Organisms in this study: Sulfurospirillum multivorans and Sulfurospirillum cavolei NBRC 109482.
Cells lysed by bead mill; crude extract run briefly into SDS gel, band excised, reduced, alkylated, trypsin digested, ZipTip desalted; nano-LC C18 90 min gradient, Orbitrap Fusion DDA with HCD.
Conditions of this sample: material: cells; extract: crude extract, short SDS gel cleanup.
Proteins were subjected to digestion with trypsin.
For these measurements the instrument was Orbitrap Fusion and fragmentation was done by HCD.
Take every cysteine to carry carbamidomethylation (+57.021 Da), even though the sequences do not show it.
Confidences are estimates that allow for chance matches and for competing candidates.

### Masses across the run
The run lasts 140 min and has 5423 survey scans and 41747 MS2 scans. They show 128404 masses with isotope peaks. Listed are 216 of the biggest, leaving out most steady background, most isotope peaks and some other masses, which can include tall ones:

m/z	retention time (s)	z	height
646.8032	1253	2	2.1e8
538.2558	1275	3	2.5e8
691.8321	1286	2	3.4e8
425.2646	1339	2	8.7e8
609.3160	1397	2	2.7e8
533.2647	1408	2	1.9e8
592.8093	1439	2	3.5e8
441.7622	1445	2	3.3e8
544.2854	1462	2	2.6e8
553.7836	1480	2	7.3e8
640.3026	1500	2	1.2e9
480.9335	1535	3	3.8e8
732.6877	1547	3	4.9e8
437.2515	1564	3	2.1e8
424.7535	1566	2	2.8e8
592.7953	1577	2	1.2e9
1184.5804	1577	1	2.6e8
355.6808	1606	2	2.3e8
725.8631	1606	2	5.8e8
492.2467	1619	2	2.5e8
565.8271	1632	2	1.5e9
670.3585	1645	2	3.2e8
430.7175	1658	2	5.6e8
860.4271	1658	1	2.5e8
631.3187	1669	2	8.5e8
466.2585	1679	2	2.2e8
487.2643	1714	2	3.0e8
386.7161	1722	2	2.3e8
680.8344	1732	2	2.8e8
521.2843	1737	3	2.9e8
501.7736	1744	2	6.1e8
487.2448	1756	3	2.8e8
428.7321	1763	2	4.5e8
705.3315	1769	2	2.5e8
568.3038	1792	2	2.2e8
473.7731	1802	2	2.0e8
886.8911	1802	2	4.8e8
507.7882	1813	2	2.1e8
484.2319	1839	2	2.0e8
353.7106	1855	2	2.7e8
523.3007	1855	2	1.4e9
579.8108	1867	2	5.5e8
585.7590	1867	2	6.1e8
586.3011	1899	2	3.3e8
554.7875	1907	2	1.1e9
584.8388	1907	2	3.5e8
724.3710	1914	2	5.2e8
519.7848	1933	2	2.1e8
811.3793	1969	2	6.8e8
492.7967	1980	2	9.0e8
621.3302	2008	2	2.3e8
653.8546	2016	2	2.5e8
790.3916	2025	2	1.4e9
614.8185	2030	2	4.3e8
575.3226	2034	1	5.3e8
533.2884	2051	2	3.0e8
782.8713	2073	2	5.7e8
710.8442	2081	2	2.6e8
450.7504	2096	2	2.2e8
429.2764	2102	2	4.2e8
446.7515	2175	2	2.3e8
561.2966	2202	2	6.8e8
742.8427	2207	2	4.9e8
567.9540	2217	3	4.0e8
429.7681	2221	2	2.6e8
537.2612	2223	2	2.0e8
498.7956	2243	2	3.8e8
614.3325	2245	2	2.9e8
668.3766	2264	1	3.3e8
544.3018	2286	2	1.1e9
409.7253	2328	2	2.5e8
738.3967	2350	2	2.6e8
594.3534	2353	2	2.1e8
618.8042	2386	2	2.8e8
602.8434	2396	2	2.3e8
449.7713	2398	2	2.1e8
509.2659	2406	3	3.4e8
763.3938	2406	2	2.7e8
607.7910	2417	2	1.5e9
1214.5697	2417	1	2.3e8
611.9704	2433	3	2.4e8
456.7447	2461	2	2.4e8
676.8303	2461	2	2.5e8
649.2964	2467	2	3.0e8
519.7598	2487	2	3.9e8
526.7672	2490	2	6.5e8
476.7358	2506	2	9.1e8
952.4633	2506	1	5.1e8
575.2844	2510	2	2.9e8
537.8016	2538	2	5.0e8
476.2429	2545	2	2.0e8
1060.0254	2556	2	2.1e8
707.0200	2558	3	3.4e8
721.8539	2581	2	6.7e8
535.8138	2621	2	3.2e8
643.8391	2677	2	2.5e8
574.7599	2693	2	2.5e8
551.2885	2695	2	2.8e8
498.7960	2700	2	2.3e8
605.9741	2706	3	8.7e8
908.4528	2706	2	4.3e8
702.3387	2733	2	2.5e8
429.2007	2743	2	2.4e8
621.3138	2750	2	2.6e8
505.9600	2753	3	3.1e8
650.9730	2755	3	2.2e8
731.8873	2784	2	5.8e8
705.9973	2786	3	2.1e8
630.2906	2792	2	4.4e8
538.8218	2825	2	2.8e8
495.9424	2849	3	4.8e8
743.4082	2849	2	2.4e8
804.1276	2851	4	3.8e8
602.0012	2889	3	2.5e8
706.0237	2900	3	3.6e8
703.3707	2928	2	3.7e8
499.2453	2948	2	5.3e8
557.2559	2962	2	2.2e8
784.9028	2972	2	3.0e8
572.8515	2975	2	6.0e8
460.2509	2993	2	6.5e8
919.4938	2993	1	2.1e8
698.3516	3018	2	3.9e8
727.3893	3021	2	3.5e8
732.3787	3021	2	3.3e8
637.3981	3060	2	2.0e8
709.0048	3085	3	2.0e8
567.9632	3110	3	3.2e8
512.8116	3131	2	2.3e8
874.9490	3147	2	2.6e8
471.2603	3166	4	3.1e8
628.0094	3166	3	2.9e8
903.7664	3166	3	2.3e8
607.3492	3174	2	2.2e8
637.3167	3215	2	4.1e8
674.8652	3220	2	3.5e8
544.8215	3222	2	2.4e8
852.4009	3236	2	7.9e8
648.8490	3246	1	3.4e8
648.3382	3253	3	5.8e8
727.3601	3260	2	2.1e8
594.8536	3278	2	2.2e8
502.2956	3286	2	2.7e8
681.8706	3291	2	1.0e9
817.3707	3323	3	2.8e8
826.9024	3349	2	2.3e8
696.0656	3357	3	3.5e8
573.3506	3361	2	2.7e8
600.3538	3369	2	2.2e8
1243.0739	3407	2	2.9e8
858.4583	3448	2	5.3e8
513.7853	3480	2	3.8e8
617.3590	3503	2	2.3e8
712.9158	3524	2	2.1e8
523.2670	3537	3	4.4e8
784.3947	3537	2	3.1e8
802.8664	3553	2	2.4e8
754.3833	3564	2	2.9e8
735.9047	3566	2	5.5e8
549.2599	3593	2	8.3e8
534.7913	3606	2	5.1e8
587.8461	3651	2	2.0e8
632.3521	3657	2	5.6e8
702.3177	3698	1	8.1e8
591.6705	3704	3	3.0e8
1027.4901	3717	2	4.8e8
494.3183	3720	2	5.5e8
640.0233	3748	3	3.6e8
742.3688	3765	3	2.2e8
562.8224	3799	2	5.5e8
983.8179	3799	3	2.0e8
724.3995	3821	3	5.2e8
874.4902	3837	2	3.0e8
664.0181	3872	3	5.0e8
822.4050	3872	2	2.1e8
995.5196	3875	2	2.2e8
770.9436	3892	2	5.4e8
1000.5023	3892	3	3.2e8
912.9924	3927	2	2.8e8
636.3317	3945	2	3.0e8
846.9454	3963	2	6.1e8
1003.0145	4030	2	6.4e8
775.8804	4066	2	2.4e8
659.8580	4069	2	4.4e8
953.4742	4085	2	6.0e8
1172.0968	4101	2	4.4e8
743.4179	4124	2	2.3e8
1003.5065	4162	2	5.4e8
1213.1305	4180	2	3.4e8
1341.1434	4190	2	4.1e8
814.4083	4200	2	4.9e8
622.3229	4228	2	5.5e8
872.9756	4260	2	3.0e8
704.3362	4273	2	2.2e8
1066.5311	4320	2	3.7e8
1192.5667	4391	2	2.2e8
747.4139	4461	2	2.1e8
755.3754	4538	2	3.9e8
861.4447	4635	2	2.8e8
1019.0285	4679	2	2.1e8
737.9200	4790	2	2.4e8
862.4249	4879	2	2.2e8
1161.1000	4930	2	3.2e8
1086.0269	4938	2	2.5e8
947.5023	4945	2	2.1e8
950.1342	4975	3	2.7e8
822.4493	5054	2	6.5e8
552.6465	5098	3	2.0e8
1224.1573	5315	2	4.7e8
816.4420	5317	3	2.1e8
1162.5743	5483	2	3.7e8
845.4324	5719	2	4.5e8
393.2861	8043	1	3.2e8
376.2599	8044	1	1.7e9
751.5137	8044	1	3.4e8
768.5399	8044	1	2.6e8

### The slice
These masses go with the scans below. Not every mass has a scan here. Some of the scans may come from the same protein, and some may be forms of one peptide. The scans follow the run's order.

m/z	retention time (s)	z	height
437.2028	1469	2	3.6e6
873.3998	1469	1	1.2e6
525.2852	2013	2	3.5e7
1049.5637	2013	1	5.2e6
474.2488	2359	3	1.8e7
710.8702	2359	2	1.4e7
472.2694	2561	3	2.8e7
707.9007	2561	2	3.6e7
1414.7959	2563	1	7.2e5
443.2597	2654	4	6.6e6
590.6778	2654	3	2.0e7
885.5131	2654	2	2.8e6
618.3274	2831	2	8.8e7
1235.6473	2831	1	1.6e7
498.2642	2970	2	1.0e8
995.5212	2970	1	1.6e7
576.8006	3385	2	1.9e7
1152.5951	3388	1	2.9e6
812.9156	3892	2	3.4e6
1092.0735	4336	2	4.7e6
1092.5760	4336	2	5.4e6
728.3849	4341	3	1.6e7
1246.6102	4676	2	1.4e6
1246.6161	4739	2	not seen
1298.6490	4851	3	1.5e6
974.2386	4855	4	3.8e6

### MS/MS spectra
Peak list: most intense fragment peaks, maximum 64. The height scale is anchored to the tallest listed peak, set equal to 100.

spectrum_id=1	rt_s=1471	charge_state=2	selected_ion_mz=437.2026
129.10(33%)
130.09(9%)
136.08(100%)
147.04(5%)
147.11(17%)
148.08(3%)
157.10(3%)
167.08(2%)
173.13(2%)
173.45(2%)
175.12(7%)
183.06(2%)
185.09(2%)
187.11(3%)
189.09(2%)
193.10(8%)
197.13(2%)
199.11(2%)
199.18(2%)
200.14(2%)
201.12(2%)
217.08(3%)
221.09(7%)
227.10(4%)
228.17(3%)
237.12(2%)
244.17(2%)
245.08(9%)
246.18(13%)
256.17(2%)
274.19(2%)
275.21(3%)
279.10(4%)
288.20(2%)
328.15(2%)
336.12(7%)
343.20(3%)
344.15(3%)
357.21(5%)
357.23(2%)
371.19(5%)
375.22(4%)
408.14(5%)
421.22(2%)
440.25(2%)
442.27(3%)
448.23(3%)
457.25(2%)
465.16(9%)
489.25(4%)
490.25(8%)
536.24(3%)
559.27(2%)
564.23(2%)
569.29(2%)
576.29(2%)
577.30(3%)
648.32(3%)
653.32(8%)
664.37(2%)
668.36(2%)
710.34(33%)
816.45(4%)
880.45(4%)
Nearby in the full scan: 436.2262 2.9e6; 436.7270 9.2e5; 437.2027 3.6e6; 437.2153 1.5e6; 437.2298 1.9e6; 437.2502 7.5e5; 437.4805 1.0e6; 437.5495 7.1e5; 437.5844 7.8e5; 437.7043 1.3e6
Proposed peptides:
1. YGYDEVK, 0.99
Marked peaks: 136.08 -> imm(Y), 710.34 -> y6, 129.10 -> y1-H2O, 147.11 -> y1, 246.18 -> y2, 130.09 -> y1-NH3, 465.16 -> GYDE internal, 245.08 -> DE internal, 193.10 -> a2, 490.25 -> y4, 653.32 -> y5, 221.09 -> b2, 336.12 -> GYD internal, 408.14 -> YDE internal, 357.21 -> y3-H2O, 279.10 -> YD internal, 375.22 -> y3, 344.15 -> DEV internal, 228.17 -> y2-H2O, 217.08 -> DE-CO internal

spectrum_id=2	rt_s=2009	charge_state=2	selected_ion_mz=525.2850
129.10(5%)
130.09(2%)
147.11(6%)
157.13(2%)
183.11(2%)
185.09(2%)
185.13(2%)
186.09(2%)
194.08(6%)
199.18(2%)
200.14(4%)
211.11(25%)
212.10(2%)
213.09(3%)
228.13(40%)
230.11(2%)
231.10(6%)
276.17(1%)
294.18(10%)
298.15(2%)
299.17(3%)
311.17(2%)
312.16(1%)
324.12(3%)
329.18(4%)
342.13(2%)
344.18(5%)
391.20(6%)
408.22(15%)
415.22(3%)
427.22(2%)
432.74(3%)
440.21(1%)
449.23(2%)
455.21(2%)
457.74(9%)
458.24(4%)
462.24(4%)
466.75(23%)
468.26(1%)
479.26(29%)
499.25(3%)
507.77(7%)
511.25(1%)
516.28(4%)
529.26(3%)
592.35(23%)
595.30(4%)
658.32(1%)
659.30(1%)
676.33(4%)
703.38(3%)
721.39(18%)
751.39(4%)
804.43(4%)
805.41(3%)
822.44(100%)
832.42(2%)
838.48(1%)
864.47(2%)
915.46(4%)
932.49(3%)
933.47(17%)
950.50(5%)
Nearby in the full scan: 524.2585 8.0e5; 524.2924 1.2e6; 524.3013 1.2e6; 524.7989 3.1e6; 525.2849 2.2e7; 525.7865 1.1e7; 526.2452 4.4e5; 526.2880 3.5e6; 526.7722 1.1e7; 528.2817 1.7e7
Proposed peptides:
1. VQTEIANFK, 0.99
Marked peaks: 822.44 -> y7, 228.13 -> b2, 479.26 -> y4, 211.11 -> b2-NH3, 592.35 -> y5, 466.75 -> y8-H2O^2, 721.39 -> y6, 933.47 -> y8-NH3, 408.22 -> y3, 294.18 -> y2, 231.10 -> TE internal, 391.20 -> y3-NH3, 147.11 -> y1, 129.10 -> y1-H2O, 950.50 -> y8, 344.18 -> TEI internal, 200.14 -> a2, 462.24 -> y4-NH3, 804.43 -> y7-H2O, 516.28 -> parent-H2O^2, 329.18 -> b3, 805.41 -> y7-NH3, 703.38 -> y6-H2O, 415.22 -> TEIA internal, 213.09 -> TE-H2O internal, 299.17 -> IAN internal, 932.49 -> y8-H2O, 185.13 -> IA internal, 130.09 -> y1-NH3, 157.13 -> IA-CO internal, 186.09 -> AN internal, 230.11 -> QT internal, 311.17 -> b3-H2O, 212.10 -> QT-H2O internal, 440.21 -> b4-H2O, 276.17 -> y2-H2O, 312.16 -> b3-NH3

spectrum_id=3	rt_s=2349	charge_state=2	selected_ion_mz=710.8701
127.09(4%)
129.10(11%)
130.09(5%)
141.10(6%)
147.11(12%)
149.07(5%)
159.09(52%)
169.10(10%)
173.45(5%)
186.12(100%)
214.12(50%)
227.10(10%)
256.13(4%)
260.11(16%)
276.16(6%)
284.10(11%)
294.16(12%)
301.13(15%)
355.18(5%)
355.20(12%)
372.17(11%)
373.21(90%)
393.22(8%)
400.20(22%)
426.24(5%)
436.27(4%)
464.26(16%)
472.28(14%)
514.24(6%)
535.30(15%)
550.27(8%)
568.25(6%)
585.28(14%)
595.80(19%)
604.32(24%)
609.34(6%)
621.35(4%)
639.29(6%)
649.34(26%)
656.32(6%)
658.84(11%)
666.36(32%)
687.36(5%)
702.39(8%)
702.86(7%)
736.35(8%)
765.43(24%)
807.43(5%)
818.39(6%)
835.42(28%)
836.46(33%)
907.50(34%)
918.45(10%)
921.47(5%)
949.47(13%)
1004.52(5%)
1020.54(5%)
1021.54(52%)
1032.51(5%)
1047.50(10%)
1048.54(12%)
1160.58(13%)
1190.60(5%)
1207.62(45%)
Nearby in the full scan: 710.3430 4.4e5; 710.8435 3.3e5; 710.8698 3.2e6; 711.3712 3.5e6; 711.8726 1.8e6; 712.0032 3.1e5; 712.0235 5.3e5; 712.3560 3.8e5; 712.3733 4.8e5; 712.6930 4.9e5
Proposed peptides:
1. NVWNAAVGHVPEK, 0.99
Marked peaks: 186.12 -> a2, 373.21 -> y3, 159.09 -> imm(W), 1021.54 -> y10, 214.12 -> b2, 1207.62 -> y11, 907.50 -> y9, 836.46 -> y8, 666.36 -> y6, 765.43 -> y7, 604.32 -> y11^2, 400.20 -> b3, 595.80 -> y11-NH3^2, 301.13 -> WN internal, 472.28 -> y4, 585.28 -> b5, 949.47 -> b9, 355.20 -> y3-H2O, 147.11 -> y1, 294.16 -> VGH internal, 1048.54 -> b10, 372.17 -> WNA internal, 129.10 -> y1-H2O, 227.10 -> PE internal, 393.22 -> VGHV internal, 639.29 -> b6-NH3, 276.16 -> y2, 609.34 -> y5, 514.24 -> b4, 656.32 -> b6, 568.25 -> b5-NH3, 1004.52 -> y10-NH3, 1190.60 -> y11-NH3, 921.47 -> a9, 130.09 -> y1-NH3, 1020.54 -> a10

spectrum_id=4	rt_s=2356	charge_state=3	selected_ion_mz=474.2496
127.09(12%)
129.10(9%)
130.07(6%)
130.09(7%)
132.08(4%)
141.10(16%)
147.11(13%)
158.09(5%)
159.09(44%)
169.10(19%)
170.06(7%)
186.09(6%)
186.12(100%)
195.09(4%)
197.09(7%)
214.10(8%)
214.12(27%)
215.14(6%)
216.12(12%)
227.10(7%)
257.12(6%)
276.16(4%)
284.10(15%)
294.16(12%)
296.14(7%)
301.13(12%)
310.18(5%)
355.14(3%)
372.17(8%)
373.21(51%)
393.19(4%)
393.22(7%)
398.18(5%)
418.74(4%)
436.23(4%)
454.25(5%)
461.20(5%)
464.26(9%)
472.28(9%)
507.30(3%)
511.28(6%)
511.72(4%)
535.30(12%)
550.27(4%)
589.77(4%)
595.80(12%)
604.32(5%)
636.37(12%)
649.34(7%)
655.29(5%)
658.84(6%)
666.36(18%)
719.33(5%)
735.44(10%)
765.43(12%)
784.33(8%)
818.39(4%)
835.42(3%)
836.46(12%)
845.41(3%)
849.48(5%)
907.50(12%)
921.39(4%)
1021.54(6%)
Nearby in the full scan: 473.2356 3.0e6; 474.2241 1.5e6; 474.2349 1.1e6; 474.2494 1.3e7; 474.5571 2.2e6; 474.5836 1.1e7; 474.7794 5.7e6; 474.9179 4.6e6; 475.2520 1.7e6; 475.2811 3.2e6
The same neutral mass as scan 3, at another charge and at about the same time. Recurring here: scan 3's y3, y4, y6, y7, y8, y9, y10 and y11^2.
Proposed peptides:
1. NVWNAAVGHVPEK, 0.99
Marked peaks: 186.12 -> a2, 373.21 -> y3, 159.09 -> imm(W), 214.12 -> b2, 666.36 -> y6, 147.11 -> y1, 765.43 -> y7, 294.16 -> VGH internal, 301.13 -> WN internal, 595.80 -> y11-NH3^2, 907.50 -> y9, 836.46 -> y8, 129.10 -> y1-H2O, 472.28 -> y4, 372.17 -> WNA internal, 227.10 -> PE internal, 197.09 -> b2-NH3, 393.22 -> VGHV internal, 130.09 -> y1-NH3, 257.12 -> NAA internal, 186.09 -> NA internal, 511.28 -> y10^2, 1021.54 -> y10, 158.09 -> NA-CO internal, 604.32 -> y11^2, 454.25 -> y9^2, 195.09 -> GH internal, 276.16 -> y2, 418.74 -> y8^2
Apparently also in the isolation window: IEGVTHEFDSMR (3+), giving 393.19 -> y3, 655.29 -> y5, 784.33 -> y6, 921.39 -> y7

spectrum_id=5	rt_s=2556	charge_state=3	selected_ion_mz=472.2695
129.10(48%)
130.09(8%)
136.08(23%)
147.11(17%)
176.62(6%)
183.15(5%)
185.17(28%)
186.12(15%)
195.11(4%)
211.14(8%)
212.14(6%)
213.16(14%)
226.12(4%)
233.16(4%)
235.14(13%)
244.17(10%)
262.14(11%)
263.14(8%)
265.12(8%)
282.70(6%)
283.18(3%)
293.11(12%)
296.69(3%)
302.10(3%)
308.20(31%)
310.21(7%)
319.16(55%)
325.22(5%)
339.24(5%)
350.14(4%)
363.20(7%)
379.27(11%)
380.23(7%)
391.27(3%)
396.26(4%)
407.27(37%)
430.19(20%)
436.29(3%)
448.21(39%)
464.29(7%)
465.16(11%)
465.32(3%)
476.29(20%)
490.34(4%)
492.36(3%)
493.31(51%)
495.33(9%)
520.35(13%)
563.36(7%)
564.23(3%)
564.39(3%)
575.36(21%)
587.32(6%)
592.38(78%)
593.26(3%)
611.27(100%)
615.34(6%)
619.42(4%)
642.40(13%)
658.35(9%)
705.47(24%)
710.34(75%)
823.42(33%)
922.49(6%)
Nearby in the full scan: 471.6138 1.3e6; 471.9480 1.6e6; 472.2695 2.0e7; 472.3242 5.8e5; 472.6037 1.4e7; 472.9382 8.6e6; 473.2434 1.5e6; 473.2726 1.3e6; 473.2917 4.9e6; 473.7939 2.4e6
Proposed peptides:
1. GKPPLVIVYEGDK, 0.99
Marked peaks: 611.27 -> y5, 592.38 -> b6, 710.34 -> y6, 319.16 -> y3, 493.31 -> b5, 129.10 -> y1-H2O, 448.21 -> y4, 407.27 -> PPLV internal, 823.42 -> y7, 308.20 -> PPL internal, 185.17 -> LV-CO internal, 705.47 -> b7, 136.08 -> imm(Y), 575.36 -> b6-NH3, 476.29 -> b5-NH3, 430.19 -> y4-H2O, 147.11 -> y1, 186.12 -> b2, 213.16 -> LV internal, 235.14 -> VY-CO internal, 520.35 -> PPLVI internal, 293.11 -> YE internal, 262.14 -> y2, 465.16 -> YEGD internal, 265.12 -> YE-CO internal, 263.14 -> VY internal, 130.09 -> y1-NH3, 211.14 -> PL internal, 363.20 -> b4-NH3, 310.21 -> PLV internal, 380.23 -> b4, 615.34 -> y11^2, 922.49 -> y8, 183.15 -> PL-CO internal, 350.14 -> YEG internal, 195.11 -> PP internal, 619.42 -> PPLVIV internal, 302.10 -> EGD internal, 593.26 -> y5-H2O, 465.32 -> a5, 283.18 -> b3, 564.39 -> a6, 296.69 -> b6^2, 436.29 -> KPPL internal
Apparently also in the isolation window: KPVVAFIAGQSAPK (3+), giving 244.17 -> y2, 325.22 -> b3, 495.33 -> b5, 587.32 -> y6, 642.40 -> b6, 658.35 -> y7

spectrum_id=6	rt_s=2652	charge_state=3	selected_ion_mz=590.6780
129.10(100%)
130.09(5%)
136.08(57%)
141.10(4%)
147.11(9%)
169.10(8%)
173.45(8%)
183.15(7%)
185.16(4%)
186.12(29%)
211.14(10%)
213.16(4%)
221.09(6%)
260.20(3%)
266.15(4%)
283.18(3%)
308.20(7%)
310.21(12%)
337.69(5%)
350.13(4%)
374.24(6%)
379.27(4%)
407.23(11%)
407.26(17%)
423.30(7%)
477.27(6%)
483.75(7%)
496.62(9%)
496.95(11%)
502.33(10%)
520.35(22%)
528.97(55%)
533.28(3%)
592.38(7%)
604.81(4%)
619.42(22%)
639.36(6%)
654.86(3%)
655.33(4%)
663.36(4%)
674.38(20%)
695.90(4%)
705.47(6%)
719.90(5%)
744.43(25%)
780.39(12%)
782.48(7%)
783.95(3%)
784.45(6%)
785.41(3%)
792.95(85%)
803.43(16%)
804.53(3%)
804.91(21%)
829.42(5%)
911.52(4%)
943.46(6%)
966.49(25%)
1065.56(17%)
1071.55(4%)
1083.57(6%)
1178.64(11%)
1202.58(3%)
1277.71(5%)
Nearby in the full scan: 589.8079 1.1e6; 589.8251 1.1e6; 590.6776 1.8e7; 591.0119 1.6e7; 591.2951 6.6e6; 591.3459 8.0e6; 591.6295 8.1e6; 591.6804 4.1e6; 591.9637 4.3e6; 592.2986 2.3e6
Relative to scan 5, this peptide measures about 355.23 Da heavier. The peaks in common include that scan's b2, b3, b6, b7 and y1. Shifted by that mass: scan 5's y3 to 674.38 (y6 here), y4 to 803.43 (y7 here), y5 to 966.49 (y8 here), y6 to 1065.56 (y9 here), y7 to 1178.64 (y10 here).
Proposed peptides:
1. GKPPLVIVYEGDKNLK, 0.99
Marked peaks: 129.10 -> y1-H2O, 792.95 -> y14^2, 136.08 -> imm(Y), 528.97 -> y14^3, 186.12 -> b2, 744.43 -> y13^2, 966.49 -> y8, 619.42 -> PPLVIV internal, 520.35 -> PPLVI internal, 674.38 -> y6, 1065.56 -> y9, 407.26 -> PPLV internal, 803.43 -> y7, 310.21 -> PLV internal, 496.95 -> y13^3 M+1, 1178.64 -> y10, 211.14 -> PL internal, 502.33 -> y4, 147.11 -> y1, 496.62 -> y13^3, 169.10 -> b2-NH3, 308.20 -> PPL internal, 483.75 -> y8^2, 592.38 -> b6, 423.30 -> PLVI internal, 183.15 -> PL-CO internal, 639.36 -> y11^2, 705.47 -> b7, 784.45 -> y14-NH3^2, 374.24 -> y3, 337.69 -> y6^2, 1277.71 -> y11, 130.09 -> y1-NH3, 266.15 -> b3-NH3, 350.13 -> YEG internal, 695.90 -> y12^2, 213.16 -> LV internal, 185.16 -> LV-CO internal, 533.28 -> y9^2, 785.41 -> y7-H2O, 804.53 -> b8, 283.18 -> b3, 260.20 -> y2, 783.95 -> y14-H2O^2

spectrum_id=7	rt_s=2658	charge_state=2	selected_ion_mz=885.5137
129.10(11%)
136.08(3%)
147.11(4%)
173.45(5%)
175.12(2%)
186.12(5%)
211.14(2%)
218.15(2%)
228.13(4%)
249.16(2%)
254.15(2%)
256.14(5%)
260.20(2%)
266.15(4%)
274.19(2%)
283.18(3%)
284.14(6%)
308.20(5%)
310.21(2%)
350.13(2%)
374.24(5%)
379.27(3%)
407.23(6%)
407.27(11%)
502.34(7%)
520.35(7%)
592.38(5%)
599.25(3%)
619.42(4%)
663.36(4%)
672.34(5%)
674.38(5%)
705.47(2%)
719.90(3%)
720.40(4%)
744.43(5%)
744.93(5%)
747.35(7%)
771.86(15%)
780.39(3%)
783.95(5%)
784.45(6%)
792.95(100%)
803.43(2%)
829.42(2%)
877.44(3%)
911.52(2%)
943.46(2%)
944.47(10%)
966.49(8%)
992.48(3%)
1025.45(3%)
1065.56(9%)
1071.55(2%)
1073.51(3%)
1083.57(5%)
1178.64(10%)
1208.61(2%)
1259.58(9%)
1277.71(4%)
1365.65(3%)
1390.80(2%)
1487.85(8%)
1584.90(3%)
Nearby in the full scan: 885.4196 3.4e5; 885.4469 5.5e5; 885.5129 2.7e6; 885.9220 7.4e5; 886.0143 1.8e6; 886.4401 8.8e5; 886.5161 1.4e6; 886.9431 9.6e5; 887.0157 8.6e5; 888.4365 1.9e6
Same neutral mass as scan 6, at another charge and at about the same time. Shared peaks include scan 6's y6, y7, y8, y9, y10, y11, y13^2 and y14^2.
Proposed peptides:
1. GKPPLVIVYEGDKNLK, 0.99
Marked peaks: 792.95 -> y14^2, 129.10 -> y1-H2O, 407.27 -> PPLV internal, 1178.64 -> y10, 1065.56 -> y9, 1487.85 -> y13, 966.49 -> y8, 520.35 -> PPLVI internal, 502.34 -> y4, 784.45 -> y14-NH3^2, 308.20 -> PPL internal, 186.12 -> b2, 744.93 -> y13^2 M+1, 592.38 -> b6, 374.24 -> y3, 674.38 -> y6, 783.95 -> y14-H2O^2, 744.43 -> y13^2, 1277.71 -> y11, 619.42 -> PPLVIV internal, 266.15 -> b3-NH3, 147.11 -> y1, 228.13 -> NL internal, 283.18 -> b3, 1584.90 -> y14, 136.08 -> imm(Y), 803.43 -> y7, 211.14 -> PL internal, 310.21 -> PLV internal, 260.20 -> y2, 1390.80 -> y12, 705.47 -> b7
Apparently also in the isolation window: YGEITHKYPFEPYK (2+), giving 350.13 -> b3, 407.23 -> y3, 780.39 -> y6, 829.42 -> b7, 943.46 -> y7, 992.48 -> b8, 1071.55 -> y8, 1208.61 -> y9, 1365.65 -> b11

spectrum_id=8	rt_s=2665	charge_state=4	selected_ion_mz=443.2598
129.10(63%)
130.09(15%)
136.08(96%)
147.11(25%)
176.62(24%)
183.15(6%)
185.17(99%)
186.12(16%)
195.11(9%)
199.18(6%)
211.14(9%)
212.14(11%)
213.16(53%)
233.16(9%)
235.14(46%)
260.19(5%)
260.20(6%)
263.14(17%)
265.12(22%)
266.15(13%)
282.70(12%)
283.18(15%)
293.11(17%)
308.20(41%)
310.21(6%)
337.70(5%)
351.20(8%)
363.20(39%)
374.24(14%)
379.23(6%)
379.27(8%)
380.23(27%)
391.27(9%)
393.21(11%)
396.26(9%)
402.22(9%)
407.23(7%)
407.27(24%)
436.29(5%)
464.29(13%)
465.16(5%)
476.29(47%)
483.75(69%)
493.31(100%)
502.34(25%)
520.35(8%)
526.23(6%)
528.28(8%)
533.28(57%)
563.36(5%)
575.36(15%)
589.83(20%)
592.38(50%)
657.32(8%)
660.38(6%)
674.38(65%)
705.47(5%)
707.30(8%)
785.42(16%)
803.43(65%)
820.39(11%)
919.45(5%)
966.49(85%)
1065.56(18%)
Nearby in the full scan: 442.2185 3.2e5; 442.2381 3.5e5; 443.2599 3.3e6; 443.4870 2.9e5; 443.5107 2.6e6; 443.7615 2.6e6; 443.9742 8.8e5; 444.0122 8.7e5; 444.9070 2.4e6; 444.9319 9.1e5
The same neutral mass as scan 6, at another charge and at about the same time. Shared peaks include scan 6's y4, y6, y6^2, y7, y8, y8^2, y9 and y9^2.
Proposed peptides:
1. GKPPLVIVYEGDKNLK, 0.99
Marked peaks: 493.31 -> b5, 185.17 -> LV-CO internal, 136.08 -> imm(Y), 966.49 -> y8, 483.75 -> y8^2, 803.43 -> y7, 674.38 -> y6, 129.10 -> y1-H2O, 533.28 -> y9^2, 213.16 -> LV internal, 592.38 -> b6, 476.29 -> b5-NH3, 235.14 -> VY-CO internal, 308.20 -> PPL internal, 363.20 -> b4-NH3, 380.23 -> b4, 147.11 -> y1, 502.34 -> y4, 407.27 -> PPLV internal, 265.12 -> YE-CO internal, 589.83 -> y10^2, 1065.56 -> y9, 263.14 -> VY internal, 293.11 -> YE internal, 785.42 -> y7-H2O, 186.12 -> b2, 283.18 -> b3, 130.09 -> y1-NH3, 575.36 -> b6-NH3, 374.24 -> y3, 266.15 -> b3-NH3, 393.21 -> y7-H2O^2, 211.14 -> PL internal, 402.22 -> y7^2, 195.11 -> PP internal, 520.35 -> PPLVI internal, 260.20 -> y2, 183.15 -> PL-CO internal, 310.21 -> PLV internal, 705.47 -> b7, 465.16 -> YEGD internal, 337.70 -> y6^2, 436.29 -> KPPL internal

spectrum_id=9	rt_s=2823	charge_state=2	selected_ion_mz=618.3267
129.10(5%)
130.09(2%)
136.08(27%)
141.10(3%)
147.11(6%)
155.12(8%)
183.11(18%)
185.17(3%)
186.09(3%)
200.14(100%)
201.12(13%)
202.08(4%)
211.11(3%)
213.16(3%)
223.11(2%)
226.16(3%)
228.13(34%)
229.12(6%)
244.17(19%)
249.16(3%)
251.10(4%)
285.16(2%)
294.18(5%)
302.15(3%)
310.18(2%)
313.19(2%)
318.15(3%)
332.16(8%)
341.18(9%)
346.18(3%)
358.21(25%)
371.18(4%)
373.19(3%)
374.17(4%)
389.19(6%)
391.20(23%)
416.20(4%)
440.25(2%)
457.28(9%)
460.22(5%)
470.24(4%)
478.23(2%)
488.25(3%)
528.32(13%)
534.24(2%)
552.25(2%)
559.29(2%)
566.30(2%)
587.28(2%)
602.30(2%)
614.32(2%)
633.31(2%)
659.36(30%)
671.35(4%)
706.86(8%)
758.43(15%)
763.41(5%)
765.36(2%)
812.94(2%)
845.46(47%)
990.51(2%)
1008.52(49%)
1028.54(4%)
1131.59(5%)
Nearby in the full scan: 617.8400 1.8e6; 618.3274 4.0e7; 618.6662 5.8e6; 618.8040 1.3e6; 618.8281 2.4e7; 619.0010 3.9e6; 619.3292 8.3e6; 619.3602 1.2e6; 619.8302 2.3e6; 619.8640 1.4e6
Proposed peptides:
1. NLYSVMAVNPK, 0.99
Marked peaks: 200.14 -> a2, 1008.52 -> y9, 845.46 -> y8, 228.13 -> b2, 659.36 -> y6, 136.08 -> imm(Y), 358.21 -> y3, 391.20 -> b3, 244.17 -> y2, 758.43 -> y7, 528.32 -> y5, 457.28 -> y4, 341.18 -> y3-NH3, 389.19 -> SVMA internal, 147.11 -> y1, 460.22 -> b4-H2O, 129.10 -> y1-H2O, 374.17 -> b3-NH3, 416.20 -> MAVN internal, 251.10 -> YS internal, 302.15 -> VMA internal, 373.19 -> b3-H2O, 211.11 -> b2-NH3, 226.16 -> y2-H2O, 318.15 -> SVM internal, 223.11 -> YS-CO internal, 990.51 -> y9-H2O, 130.09 -> y1-NH3, 478.23 -> b4, 440.25 -> y4-NH3, 559.29 -> b5-H2O, 285.16 -> AVN internal

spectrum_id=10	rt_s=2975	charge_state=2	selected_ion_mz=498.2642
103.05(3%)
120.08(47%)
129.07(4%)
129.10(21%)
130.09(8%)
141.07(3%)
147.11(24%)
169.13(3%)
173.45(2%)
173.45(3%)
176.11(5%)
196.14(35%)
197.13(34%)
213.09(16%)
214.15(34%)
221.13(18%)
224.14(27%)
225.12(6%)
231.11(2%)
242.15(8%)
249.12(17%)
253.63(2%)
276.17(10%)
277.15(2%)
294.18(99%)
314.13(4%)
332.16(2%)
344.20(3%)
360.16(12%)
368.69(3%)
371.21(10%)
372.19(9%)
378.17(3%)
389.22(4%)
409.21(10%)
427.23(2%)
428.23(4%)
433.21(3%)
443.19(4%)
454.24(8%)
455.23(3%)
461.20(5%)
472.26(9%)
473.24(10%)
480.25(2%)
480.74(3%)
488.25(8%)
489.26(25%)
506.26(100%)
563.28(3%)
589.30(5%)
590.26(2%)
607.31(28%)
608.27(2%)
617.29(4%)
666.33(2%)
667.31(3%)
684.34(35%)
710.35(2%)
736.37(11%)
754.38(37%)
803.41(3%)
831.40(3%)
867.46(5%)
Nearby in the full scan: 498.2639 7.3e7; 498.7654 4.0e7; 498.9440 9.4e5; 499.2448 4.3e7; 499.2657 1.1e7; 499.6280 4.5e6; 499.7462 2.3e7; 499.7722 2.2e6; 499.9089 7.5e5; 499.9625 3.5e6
Proposed peptides:
1. QLFTPDFK, 0.99
Marked peaks: 506.26 -> y4, 294.18 -> y2, 120.08 -> imm(F), 754.38 -> y6, 684.34 -> b6-H2O, 214.15 -> a2, 607.31 -> y5, 224.14 -> b2-H2O, 489.26 -> parent-H2O^2, 147.11 -> y1, 129.10 -> y1-H2O, 221.13 -> FT-CO internal, 249.12 -> FT internal, 213.09 -> PD internal, 360.16 -> PDF internal, 736.37 -> y6-H2O, 371.21 -> b3-H2O, 473.24 -> b4-NH3, 409.21 -> y3, 276.17 -> y2-H2O, 472.26 -> b4-H2O, 372.19 -> b3-NH3, 242.15 -> b2, 130.09 -> y1-NH3, 488.25 -> y4-H2O, 225.12 -> b2-NH3, 867.46 -> y7, 461.20 -> FTPD internal, 589.30 -> y5-H2O, 314.13 -> TPD internal, 389.22 -> b3, 831.40 -> b7-H2O, 368.69 -> y6-H2O^2, 231.11 -> FT-H2O internal, 277.15 -> y2-NH3, 253.63 -> y4^2

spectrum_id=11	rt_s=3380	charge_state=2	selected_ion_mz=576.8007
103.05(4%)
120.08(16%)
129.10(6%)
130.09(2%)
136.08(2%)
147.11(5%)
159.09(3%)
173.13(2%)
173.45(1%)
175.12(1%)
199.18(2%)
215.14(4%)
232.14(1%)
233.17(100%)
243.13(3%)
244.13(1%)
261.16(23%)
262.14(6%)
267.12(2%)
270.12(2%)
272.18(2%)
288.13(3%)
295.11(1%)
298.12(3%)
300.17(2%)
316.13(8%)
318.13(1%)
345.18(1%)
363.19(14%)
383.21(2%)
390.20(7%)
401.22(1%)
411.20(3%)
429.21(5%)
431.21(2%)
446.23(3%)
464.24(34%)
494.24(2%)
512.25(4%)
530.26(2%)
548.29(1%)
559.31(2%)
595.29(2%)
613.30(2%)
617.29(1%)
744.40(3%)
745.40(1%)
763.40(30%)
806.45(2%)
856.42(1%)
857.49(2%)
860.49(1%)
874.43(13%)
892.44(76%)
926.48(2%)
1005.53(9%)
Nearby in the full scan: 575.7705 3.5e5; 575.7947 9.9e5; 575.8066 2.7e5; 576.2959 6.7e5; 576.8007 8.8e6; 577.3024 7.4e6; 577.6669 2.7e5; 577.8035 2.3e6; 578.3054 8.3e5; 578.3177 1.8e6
Proposed peptides:
1. FIEWITTDK, 0.99
Marked peaks: 233.17 -> a2, 892.44 -> y7, 464.24 -> y4, 763.40 -> y6, 261.16 -> b2, 120.08 -> imm(F), 363.19 -> y3, 874.43 -> y7-H2O, 1005.53 -> y8, 316.13 -> EW internal, 390.20 -> b3, 262.14 -> y2, 129.10 -> y1-H2O, 429.21 -> IEW internal, 147.11 -> y1, 215.14 -> IT internal, 298.12 -> EW-H2O internal, 159.09 -> imm(W), 243.13 -> IE internal, 288.13 -> EW-CO internal, 411.20 -> IEW-H2O internal, 446.23 -> y4-H2O, 272.18 -> WI-CO internal, 130.09 -> y1-NH3, 383.21 -> WIT-H2O internal, 300.17 -> WI internal, 530.26 -> EWIT internal, 431.21 -> ITTD internal, 559.31 -> y5-H2O, 345.18 -> y3-H2O, 244.13 -> y2-H2O, 401.22 -> WIT internal, 318.13 -> TTD internal, 745.40 -> y6-H2O

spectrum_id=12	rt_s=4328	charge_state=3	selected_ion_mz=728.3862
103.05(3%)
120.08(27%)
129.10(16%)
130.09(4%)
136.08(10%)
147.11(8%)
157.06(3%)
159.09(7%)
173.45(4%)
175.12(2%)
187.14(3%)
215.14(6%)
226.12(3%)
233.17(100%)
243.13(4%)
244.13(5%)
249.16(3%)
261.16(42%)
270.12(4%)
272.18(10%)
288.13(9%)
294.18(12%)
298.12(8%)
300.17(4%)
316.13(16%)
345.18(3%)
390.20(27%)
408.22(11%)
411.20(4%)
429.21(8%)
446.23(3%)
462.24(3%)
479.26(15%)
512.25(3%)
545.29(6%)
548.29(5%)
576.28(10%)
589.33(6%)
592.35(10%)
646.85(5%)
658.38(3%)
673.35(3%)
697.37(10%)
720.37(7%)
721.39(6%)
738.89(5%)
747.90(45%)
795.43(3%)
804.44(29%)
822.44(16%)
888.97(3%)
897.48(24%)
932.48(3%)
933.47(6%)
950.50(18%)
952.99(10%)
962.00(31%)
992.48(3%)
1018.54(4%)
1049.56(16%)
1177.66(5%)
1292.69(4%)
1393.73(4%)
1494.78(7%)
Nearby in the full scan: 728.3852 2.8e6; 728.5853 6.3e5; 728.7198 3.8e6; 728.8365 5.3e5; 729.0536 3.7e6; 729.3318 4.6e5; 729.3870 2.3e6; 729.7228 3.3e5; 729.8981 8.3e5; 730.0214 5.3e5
Against scan 11, the neutral mass is about 1030.55 Da heavier. The peaks in common include scan 11's b2, b3 and y1. Shifted by that mass: scan 11's y2 to 1292.69 (y11 here), y3 to 1393.73 (y12 here), y4 to 1494.78 (y13 here).
Proposed peptides:
1. FIEWITTDKVQTEIANFK, 0.99
Marked peaks: 233.17 -> a2, 747.90 -> y13^2, 261.16 -> b2, 962.00 -> y16^2, 804.44 -> y14^2, 120.08 -> imm(F), 390.20 -> b3, 897.48 -> y15^2, 950.50 -> y8, 129.10 -> y1-H2O, 822.44 -> y7, 1049.56 -> y9, 316.13 -> EW internal, 479.26 -> y4, 294.18 -> y2, 408.22 -> y3, 697.37 -> y12^2, 592.35 -> y5, 272.18 -> WI-CO internal, 576.28 -> b4, 952.99 -> y16-H2O^2, 288.13 -> EW-CO internal, 147.11 -> y1, 429.21 -> IEW internal, 298.12 -> EW-H2O internal, 159.09 -> imm(W), 1494.78 -> y13, 589.33 -> y10^2, 721.39 -> y6, 215.14 -> IT internal, 933.47 -> y8-NH3, 738.89 -> y13-H2O^2, 244.13 -> DK internal, 646.85 -> y11^2, 548.29 -> a4, 1177.66 -> y10, 1292.69 -> y11, 243.13 -> IE internal, 300.17 -> WI internal, 1393.73 -> y12, 130.09 -> y1-NH3, 411.20 -> IEW-H2O internal, 1018.54 -> y17^2, 446.23 -> TTDK internal, 795.43 -> y14-H2O^2, 888.97 -> y15-NH3^2, 345.18 -> TDK internal, 187.14 -> IT-CO internal, 932.48 -> y8-H2O, 462.24 -> y4-NH3

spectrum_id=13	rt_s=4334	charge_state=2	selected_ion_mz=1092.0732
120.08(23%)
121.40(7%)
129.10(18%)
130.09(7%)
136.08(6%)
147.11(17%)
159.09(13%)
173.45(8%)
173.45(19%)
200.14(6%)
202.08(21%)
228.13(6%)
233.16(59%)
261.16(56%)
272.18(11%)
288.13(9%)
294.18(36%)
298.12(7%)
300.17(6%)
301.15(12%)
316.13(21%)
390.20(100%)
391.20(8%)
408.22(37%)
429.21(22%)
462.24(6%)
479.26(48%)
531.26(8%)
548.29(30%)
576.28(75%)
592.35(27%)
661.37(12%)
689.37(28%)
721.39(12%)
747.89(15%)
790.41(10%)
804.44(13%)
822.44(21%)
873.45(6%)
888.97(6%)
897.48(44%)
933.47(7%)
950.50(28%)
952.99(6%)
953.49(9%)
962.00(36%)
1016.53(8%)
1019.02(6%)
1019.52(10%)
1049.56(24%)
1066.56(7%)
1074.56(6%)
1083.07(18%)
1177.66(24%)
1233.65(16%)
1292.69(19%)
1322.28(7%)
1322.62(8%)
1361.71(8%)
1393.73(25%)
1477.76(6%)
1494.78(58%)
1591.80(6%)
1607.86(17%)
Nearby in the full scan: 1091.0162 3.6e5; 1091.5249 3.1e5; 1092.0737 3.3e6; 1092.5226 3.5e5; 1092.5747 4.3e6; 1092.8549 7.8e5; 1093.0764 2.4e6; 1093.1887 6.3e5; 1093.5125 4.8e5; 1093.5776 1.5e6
Same neutral mass as scan 12, at another charge and at about the same time. Shared peaks include scan 12's y10, y11, y12, y13, y13^2, y14^2, y15^2 and y16^2.
Proposed peptides:
1. FIEWITTDKVQTEIANFK, 0.99
Marked peaks: 390.20 -> b3, 576.28 -> b4, 233.16 -> a2, 1494.78 -> y13, 261.16 -> b2, 479.26 -> y4, 897.48 -> y15^2, 408.22 -> y3, 294.18 -> y2, 962.00 -> y16^2, 548.29 -> a4, 950.50 -> y8, 689.37 -> b5, 592.35 -> y5, 1393.73 -> y12, 1049.56 -> y9, 1177.66 -> y10, 120.08 -> imm(F), 429.21 -> IEW internal, 316.13 -> EW internal, 822.44 -> y7, 1292.69 -> y11, 129.10 -> y1-H2O, 1083.07 -> parent-H2O^2, 1607.86 -> y14, 147.11 -> y1, 1233.65 -> b10, 747.89 -> y13^2, 804.44 -> y14^2, 159.09 -> imm(W), 661.37 -> a5, 721.39 -> y6, 272.18 -> WI-CO internal, 1019.52 -> b17^2 M+1, 790.41 -> b6, 953.49 -> y16-NH3^2, 288.13 -> EW-CO internal, 391.20 -> y3-NH3, 1361.71 -> b11, 933.47 -> y8-NH3, 130.09 -> y1-NH3, 298.12 -> EW-H2O internal, 462.24 -> y4-NH3, 228.13 -> VQ internal, 1591.80 -> b13, 1019.02 -> b17^2, 873.45 -> b7-H2O, 952.99 -> y16-H2O^2, 300.17 -> WI internal, 200.14 -> VQ-CO internal, 1477.76 -> y13-NH3, 888.97 -> y15-NH3^2

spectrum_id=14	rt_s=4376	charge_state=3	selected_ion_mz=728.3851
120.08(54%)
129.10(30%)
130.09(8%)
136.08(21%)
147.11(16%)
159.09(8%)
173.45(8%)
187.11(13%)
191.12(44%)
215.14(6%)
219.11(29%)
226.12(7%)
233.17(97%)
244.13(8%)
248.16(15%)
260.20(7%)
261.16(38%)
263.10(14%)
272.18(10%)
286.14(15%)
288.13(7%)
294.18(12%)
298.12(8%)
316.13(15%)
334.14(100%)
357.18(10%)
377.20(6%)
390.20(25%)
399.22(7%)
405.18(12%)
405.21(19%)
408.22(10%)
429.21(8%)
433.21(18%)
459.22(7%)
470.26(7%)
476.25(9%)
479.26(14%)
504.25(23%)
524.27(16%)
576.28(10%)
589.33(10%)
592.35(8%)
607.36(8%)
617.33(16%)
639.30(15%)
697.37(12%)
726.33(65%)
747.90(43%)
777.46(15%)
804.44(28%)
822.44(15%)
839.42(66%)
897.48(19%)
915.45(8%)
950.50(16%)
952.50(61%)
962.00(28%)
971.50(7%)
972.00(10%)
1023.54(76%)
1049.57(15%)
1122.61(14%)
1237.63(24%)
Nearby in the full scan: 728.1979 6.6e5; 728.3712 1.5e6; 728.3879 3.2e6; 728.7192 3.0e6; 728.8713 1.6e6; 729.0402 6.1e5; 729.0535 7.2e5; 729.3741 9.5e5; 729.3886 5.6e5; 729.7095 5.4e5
The same neutral mass as scan 13, at another charge. The peaks in common include that scan's y5, y7, y8, y9, y13^2, y14^2, y15^2 and y16^2.
Proposed peptides:
1. FIEWITTDKVQTEIANFK, 0.99
Marked peaks: 233.17 -> a2, 120.08 -> imm(F), 747.90 -> y13^2, 261.16 -> b2, 129.10 -> y1-H2O, 962.00 -> y16^2, 804.44 -> y14^2, 390.20 -> b3, 897.48 -> y15^2, 617.33 -> b10^2, 950.50 -> y8, 147.11 -> y1, 1049.57 -> y9, 822.44 -> y7, 479.26 -> y4, 294.18 -> y2, 697.37 -> y12^2, 408.22 -> y3, 576.28 -> b4, 589.33 -> y10^2, 592.35 -> y5, 159.09 -> imm(W), 130.09 -> y1-NH3, 429.21 -> IEW internal
Apparently also in the isolation window: AFDVALISDFETK (2+), giving 219.11 -> b2, 248.16 -> y2, 334.14 -> b3, 377.20 -> y3, 433.21 -> b4, 504.25 -> b5, 524.27 -> y4, 639.30 -> y5, 726.33 -> y6, 839.42 -> y7, 952.50 -> y8, 1023.54 -> y9, 1122.61 -> y10, 1237.63 -> y11

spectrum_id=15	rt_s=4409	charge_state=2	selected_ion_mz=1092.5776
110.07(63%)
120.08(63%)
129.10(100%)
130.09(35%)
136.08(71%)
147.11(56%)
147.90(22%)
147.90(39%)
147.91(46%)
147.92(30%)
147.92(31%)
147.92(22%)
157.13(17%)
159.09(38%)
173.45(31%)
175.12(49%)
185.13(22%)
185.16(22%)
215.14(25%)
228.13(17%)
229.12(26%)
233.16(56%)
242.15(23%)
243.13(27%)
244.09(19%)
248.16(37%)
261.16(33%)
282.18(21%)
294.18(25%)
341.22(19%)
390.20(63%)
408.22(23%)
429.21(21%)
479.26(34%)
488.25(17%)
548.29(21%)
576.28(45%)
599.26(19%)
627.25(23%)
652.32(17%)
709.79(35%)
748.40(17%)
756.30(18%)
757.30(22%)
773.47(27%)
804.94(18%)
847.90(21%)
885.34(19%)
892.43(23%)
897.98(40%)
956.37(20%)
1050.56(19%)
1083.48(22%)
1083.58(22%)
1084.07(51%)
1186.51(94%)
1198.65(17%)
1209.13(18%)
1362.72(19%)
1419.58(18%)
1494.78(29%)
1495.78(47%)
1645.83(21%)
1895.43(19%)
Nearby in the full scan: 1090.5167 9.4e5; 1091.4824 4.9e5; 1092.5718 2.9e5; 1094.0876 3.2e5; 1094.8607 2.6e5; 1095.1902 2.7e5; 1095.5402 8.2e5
Proposed peptides:
1. FIEWITTDKVQTEIANFK isolated at M+1, 0.60
2. FIEWITTDKVQ[+0.9840]TEIANFK, 0.25
Marked peaks, assuming the first: 129.10 -> y1-H2O, 390.20 -> b3, 120.08 -> imm(F), 233.16 -> a2, 147.11 -> y1, 1495.78 -> y13 M+1, 576.28 -> b4, 159.09 -> imm(W), 130.09 -> y1-NH3, 479.26 -> y4, 261.16 -> b2, 1494.78 -> y13, 294.18 -> y2, 408.22 -> y3, 548.29 -> a4, 429.21 -> IEW internal

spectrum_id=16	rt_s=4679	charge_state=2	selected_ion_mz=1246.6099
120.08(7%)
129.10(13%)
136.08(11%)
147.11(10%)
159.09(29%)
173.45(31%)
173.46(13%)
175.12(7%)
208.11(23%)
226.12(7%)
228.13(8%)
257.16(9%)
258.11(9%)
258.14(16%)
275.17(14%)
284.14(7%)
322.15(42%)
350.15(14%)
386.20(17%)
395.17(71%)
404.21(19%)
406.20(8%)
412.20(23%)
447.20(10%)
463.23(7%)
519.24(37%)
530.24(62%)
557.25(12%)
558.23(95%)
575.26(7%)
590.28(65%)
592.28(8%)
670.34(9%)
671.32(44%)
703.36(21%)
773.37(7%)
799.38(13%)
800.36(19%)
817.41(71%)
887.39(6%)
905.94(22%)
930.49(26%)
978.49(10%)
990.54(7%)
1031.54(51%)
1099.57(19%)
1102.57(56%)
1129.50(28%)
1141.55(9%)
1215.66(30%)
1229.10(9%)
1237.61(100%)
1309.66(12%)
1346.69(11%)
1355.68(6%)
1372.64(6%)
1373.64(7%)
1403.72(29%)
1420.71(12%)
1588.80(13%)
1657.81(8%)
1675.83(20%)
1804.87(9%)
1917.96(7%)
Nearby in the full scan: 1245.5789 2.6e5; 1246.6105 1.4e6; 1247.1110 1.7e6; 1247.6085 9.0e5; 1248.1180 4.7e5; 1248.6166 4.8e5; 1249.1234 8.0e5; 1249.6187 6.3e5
Proposed peptides:
1. QPWYLESGQGMIATINIADEQK, 0.99
Marked peaks: 1237.61 -> parent-H2O^2, 558.23 -> b4-NH3, 395.17 -> b3-NH3, 817.41 -> y7, 590.28 -> y5, 1102.57 -> y10, 1031.54 -> y9, 671.32 -> b5-NH3, 322.15 -> WY-CO internal, 519.24 -> y4, 1215.66 -> y11, 159.09 -> imm(W), 1403.72 -> y13, 1129.50 -> b10-NH3, 930.49 -> y8, 208.11 -> b2-H2O, 412.20 -> b3, 703.36 -> y6, 800.36 -> b6-NH3, 404.21 -> y3, 386.20 -> y3-H2O, 258.14 -> y2-NH3, 275.17 -> y2, 350.15 -> WY internal, 1588.80 -> y15, 799.38 -> b6-H2O, 129.10 -> y1-H2O, 557.25 -> b4-H2O, 136.08 -> imm(Y), 1346.69 -> y12, 447.20 -> PWY internal, 147.11 -> y1, 1804.87 -> y17, 258.11 -> EQ internal, 670.34 -> b5-H2O, 257.16 -> y2-H2O, 406.20 -> YLE internal, 592.28 -> WYLE internal, 1657.81 -> b15-H2O, 228.13 -> IN internal, 226.12 -> b2, 284.14 -> PW internal, 1917.96 -> y18, 1373.64 -> b12-H2O M+1, 575.26 -> b4, 463.23 -> WYL internal, 887.39 -> b7-NH3, 1372.64 -> b12-H2O

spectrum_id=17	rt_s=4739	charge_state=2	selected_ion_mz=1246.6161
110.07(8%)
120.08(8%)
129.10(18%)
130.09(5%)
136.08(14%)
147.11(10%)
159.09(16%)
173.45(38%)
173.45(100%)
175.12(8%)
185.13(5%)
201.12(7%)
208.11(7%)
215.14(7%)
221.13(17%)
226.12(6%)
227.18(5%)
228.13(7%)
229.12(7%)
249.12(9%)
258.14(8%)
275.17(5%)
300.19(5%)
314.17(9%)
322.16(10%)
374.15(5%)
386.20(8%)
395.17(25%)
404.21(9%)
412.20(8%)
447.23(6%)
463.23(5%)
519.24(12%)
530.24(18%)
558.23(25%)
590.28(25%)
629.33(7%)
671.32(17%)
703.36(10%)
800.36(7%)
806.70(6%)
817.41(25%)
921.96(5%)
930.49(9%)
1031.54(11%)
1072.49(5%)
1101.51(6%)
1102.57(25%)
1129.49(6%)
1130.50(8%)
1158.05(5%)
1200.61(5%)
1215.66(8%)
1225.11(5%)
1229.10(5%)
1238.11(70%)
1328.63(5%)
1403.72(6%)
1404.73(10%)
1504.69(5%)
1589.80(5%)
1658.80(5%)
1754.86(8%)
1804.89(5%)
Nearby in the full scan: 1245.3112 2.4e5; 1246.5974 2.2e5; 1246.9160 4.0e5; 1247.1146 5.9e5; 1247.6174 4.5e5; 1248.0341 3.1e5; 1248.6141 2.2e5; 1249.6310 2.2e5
The same precursor as scan 16. Shared peaks include that scan's y6, y7, y8, y9, y10, y11, y13 and y17.
Proposed peptides:
1. QPWYLESGQGMIATINIADEQK, 0.99
Marked peaks: 1238.11 -> parent-NH3^2, 558.23 -> b4-NH3, 1102.57 -> y10, 395.17 -> b3-NH3, 817.41 -> y7, 590.28 -> y5, 129.10 -> y1-H2O, 671.32 -> b5-NH3, 159.09 -> imm(W), 136.08 -> imm(Y), 519.24 -> y4, 1031.54 -> y9, 147.11 -> y1, 1404.73 -> y13 M+1, 703.36 -> y6, 404.21 -> y3, 930.49 -> y8, 258.14 -> y2-NH3, 1215.66 -> y11, 412.20 -> b3, 386.20 -> y3-H2O, 800.36 -> b6-NH3, 228.13 -> IN internal, 208.11 -> b2-H2O, 215.14 -> TI internal, 226.12 -> b2, 1403.72 -> y13, 1129.49 -> b10-NH3, 463.23 -> WYL internal, 1658.80 -> b15-NH3, 130.09 -> y1-NH3, 275.17 -> y2, 1804.89 -> y17, 185.13 -> IA internal, 374.15 -> GQGM internal

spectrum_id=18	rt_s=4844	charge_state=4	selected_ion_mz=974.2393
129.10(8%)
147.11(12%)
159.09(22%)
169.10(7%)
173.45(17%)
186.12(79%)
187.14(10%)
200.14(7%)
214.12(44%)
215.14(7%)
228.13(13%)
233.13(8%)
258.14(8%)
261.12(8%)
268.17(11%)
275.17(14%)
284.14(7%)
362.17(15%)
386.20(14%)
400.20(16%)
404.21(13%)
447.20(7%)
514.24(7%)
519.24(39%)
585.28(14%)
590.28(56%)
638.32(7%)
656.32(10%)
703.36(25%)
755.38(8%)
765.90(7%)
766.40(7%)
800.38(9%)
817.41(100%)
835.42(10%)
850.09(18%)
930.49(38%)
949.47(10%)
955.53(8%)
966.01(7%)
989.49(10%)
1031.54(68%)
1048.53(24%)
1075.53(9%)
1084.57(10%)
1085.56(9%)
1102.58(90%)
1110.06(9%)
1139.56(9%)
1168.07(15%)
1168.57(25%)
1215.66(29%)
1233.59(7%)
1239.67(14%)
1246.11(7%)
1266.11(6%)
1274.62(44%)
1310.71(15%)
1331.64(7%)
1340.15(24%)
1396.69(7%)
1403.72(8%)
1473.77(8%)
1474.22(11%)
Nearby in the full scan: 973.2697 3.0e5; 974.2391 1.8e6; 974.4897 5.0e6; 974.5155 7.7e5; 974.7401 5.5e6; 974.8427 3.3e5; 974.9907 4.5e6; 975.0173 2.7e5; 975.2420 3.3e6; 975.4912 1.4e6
Against scan 17, this peptide measures about 1401.71 Da heavier. Recurring here: that scan's y5, y6, y7, y8, y9, y10, y11 and y13.
Proposed peptides:
1. NVWNAAVGHVPEKQPWYLESGQGMIATINIADEQK, 0.99
Marked peaks: 817.41 -> y7, 1102.58 -> y10, 186.12 -> a2, 1031.54 -> y9, 590.28 -> y5, 1274.62 -> b12, 214.12 -> b2, 519.24 -> y4, 930.49 -> y8, 1215.66 -> y11, 703.36 -> y6, 1340.15 -> b24^2, 1048.53 -> b10, 159.09 -> imm(W), 850.09 -> b23^3, 400.20 -> b3, 386.20 -> y3-H2O, 585.28 -> b5, 275.17 -> y2, 404.21 -> y3, 228.13 -> IN internal, 147.11 -> y1, 1474.22 -> b27-NH3^2, 1084.57 -> y10-H2O, 187.14 -> TI-CO internal, 656.32 -> b6, 949.47 -> b9, 800.38 -> y7-NH3, 1110.06 -> b19^2, 1085.56 -> y10-NH3, 755.38 -> b7, 129.10 -> y1-H2O, 258.14 -> y2-NH3, 1403.72 -> y13, 284.14 -> PW internal, 447.20 -> PWY internal, 1246.11 -> b22^2, 514.24 -> b4, 766.40 -> y14^2, 765.90 -> b14^2, 1331.64 -> b24-NH3^2, 1396.69 -> b25^2, 215.14 -> TI internal, 200.14 -> IN-CO internal, 1266.11 -> b23-NH3^2

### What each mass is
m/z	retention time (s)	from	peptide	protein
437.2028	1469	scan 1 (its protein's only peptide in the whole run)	YGYDEVK	queE (rests on one peptide)
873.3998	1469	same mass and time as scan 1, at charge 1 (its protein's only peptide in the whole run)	YGYDEVK	queE (rests on one peptide)
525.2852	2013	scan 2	VQTEIANFK	ABC-type tungstate transport system, periplasmic binding protein (A0AA86AQK6)
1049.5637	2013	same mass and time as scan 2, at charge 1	VQTEIANFK	ABC-type tungstate transport system, periplasmic binding protein (A0AA86AQK6)
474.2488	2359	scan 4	NVWNAAVGHVPEK	ABC-type tungstate transport system, periplasmic binding protein (A0AA86AQK6)
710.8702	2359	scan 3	NVWNAAVGHVPEK	ABC-type tungstate transport system, periplasmic binding protein (A0AA86AQK6)
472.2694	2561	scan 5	GKPPLVIVYEGDK	ABC-type tungstate transport system, periplasmic binding protein (A0AA86AQK6)
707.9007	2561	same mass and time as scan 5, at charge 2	GKPPLVIVYEGDK	ABC-type tungstate transport system, periplasmic binding protein (A0AA86AQK6)
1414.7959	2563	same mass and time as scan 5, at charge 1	GKPPLVIVYEGDK	ABC-type tungstate transport system, periplasmic binding protein (A0AA86AQK6)
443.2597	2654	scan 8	GKPPLVIVYEGDKNLK	ABC-type tungstate transport system, periplasmic binding protein (A0AA86AQK6)
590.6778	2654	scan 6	GKPPLVIVYEGDKNLK	ABC-type tungstate transport system, periplasmic binding protein (A0AA86AQK6)
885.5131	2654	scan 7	GKPPLVIVYEGDKNLK	ABC-type tungstate transport system, periplasmic binding protein (A0AA86AQK6)
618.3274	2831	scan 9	NLYSVMAVNPK	ABC-type tungstate transport system, periplasmic binding protein (A0AA86AQK6)
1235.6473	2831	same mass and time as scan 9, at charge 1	NLYSVMAVNPK	ABC-type tungstate transport system, periplasmic binding protein (A0AA86AQK6)
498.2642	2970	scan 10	QLFTPDFK	ABC-type tungstate transport system, periplasmic binding protein (A0AA86AQK6)
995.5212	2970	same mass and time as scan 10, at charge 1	QLFTPDFK	ABC-type tungstate transport system, periplasmic binding protein (A0AA86AQK6)
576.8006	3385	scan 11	FIEWITTDK	ABC-type tungstate transport system, periplasmic binding protein (A0AA86AQK6)
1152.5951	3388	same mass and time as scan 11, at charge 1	FIEWITTDK	ABC-type tungstate transport system, periplasmic binding protein (A0AA86AQK6)
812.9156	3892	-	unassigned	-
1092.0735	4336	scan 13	FIEWITTDKVQTEIANFK	ABC-type tungstate transport system, periplasmic binding protein (A0AA86AQK6)
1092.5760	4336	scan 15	FIEWITTDKVQTEIANFK isolated at M+1 (uncertain)	ABC-type tungstate transport system, periplasmic binding protein (A0AA86AQK6)
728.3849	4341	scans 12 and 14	FIEWITTDKVQTEIANFK	ABC-type tungstate transport system, periplasmic binding protein (A0AA86AQK6)
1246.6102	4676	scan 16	QPWYLESGQGMIATINIADEQK	ABC-type tungstate transport system, periplasmic binding protein (A0AA86AQK6)
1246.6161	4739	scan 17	QPWYLESGQGMIATINIADEQK	ABC-type tungstate transport system, periplasmic binding protein (A0AA86AQK6)
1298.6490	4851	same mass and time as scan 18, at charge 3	NVWNAAVGHVPEKQPWYLESGQGMIATINIADEQK	ABC-type tungstate transport system, periplasmic binding protein (A0AA86AQK6)
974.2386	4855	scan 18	NVWNAAVGHVPEKQPWYLESGQGMIATINIADEQK	ABC-type tungstate transport system, periplasmic binding protein (A0AA86AQK6)

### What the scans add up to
- Scans 2, 3, 4, 5, 6, 7, 8, 9, 10, 11, 12, 13, 14, 15, 16, 17 and 18: 10 peptides of ABC-type tungstate transport system, periplasmic binding protein (SMUL_2865, A0AA86AQK6). These scans cover residues 153-187, 206-232, 245-262 and 267-274 of its 277 residues.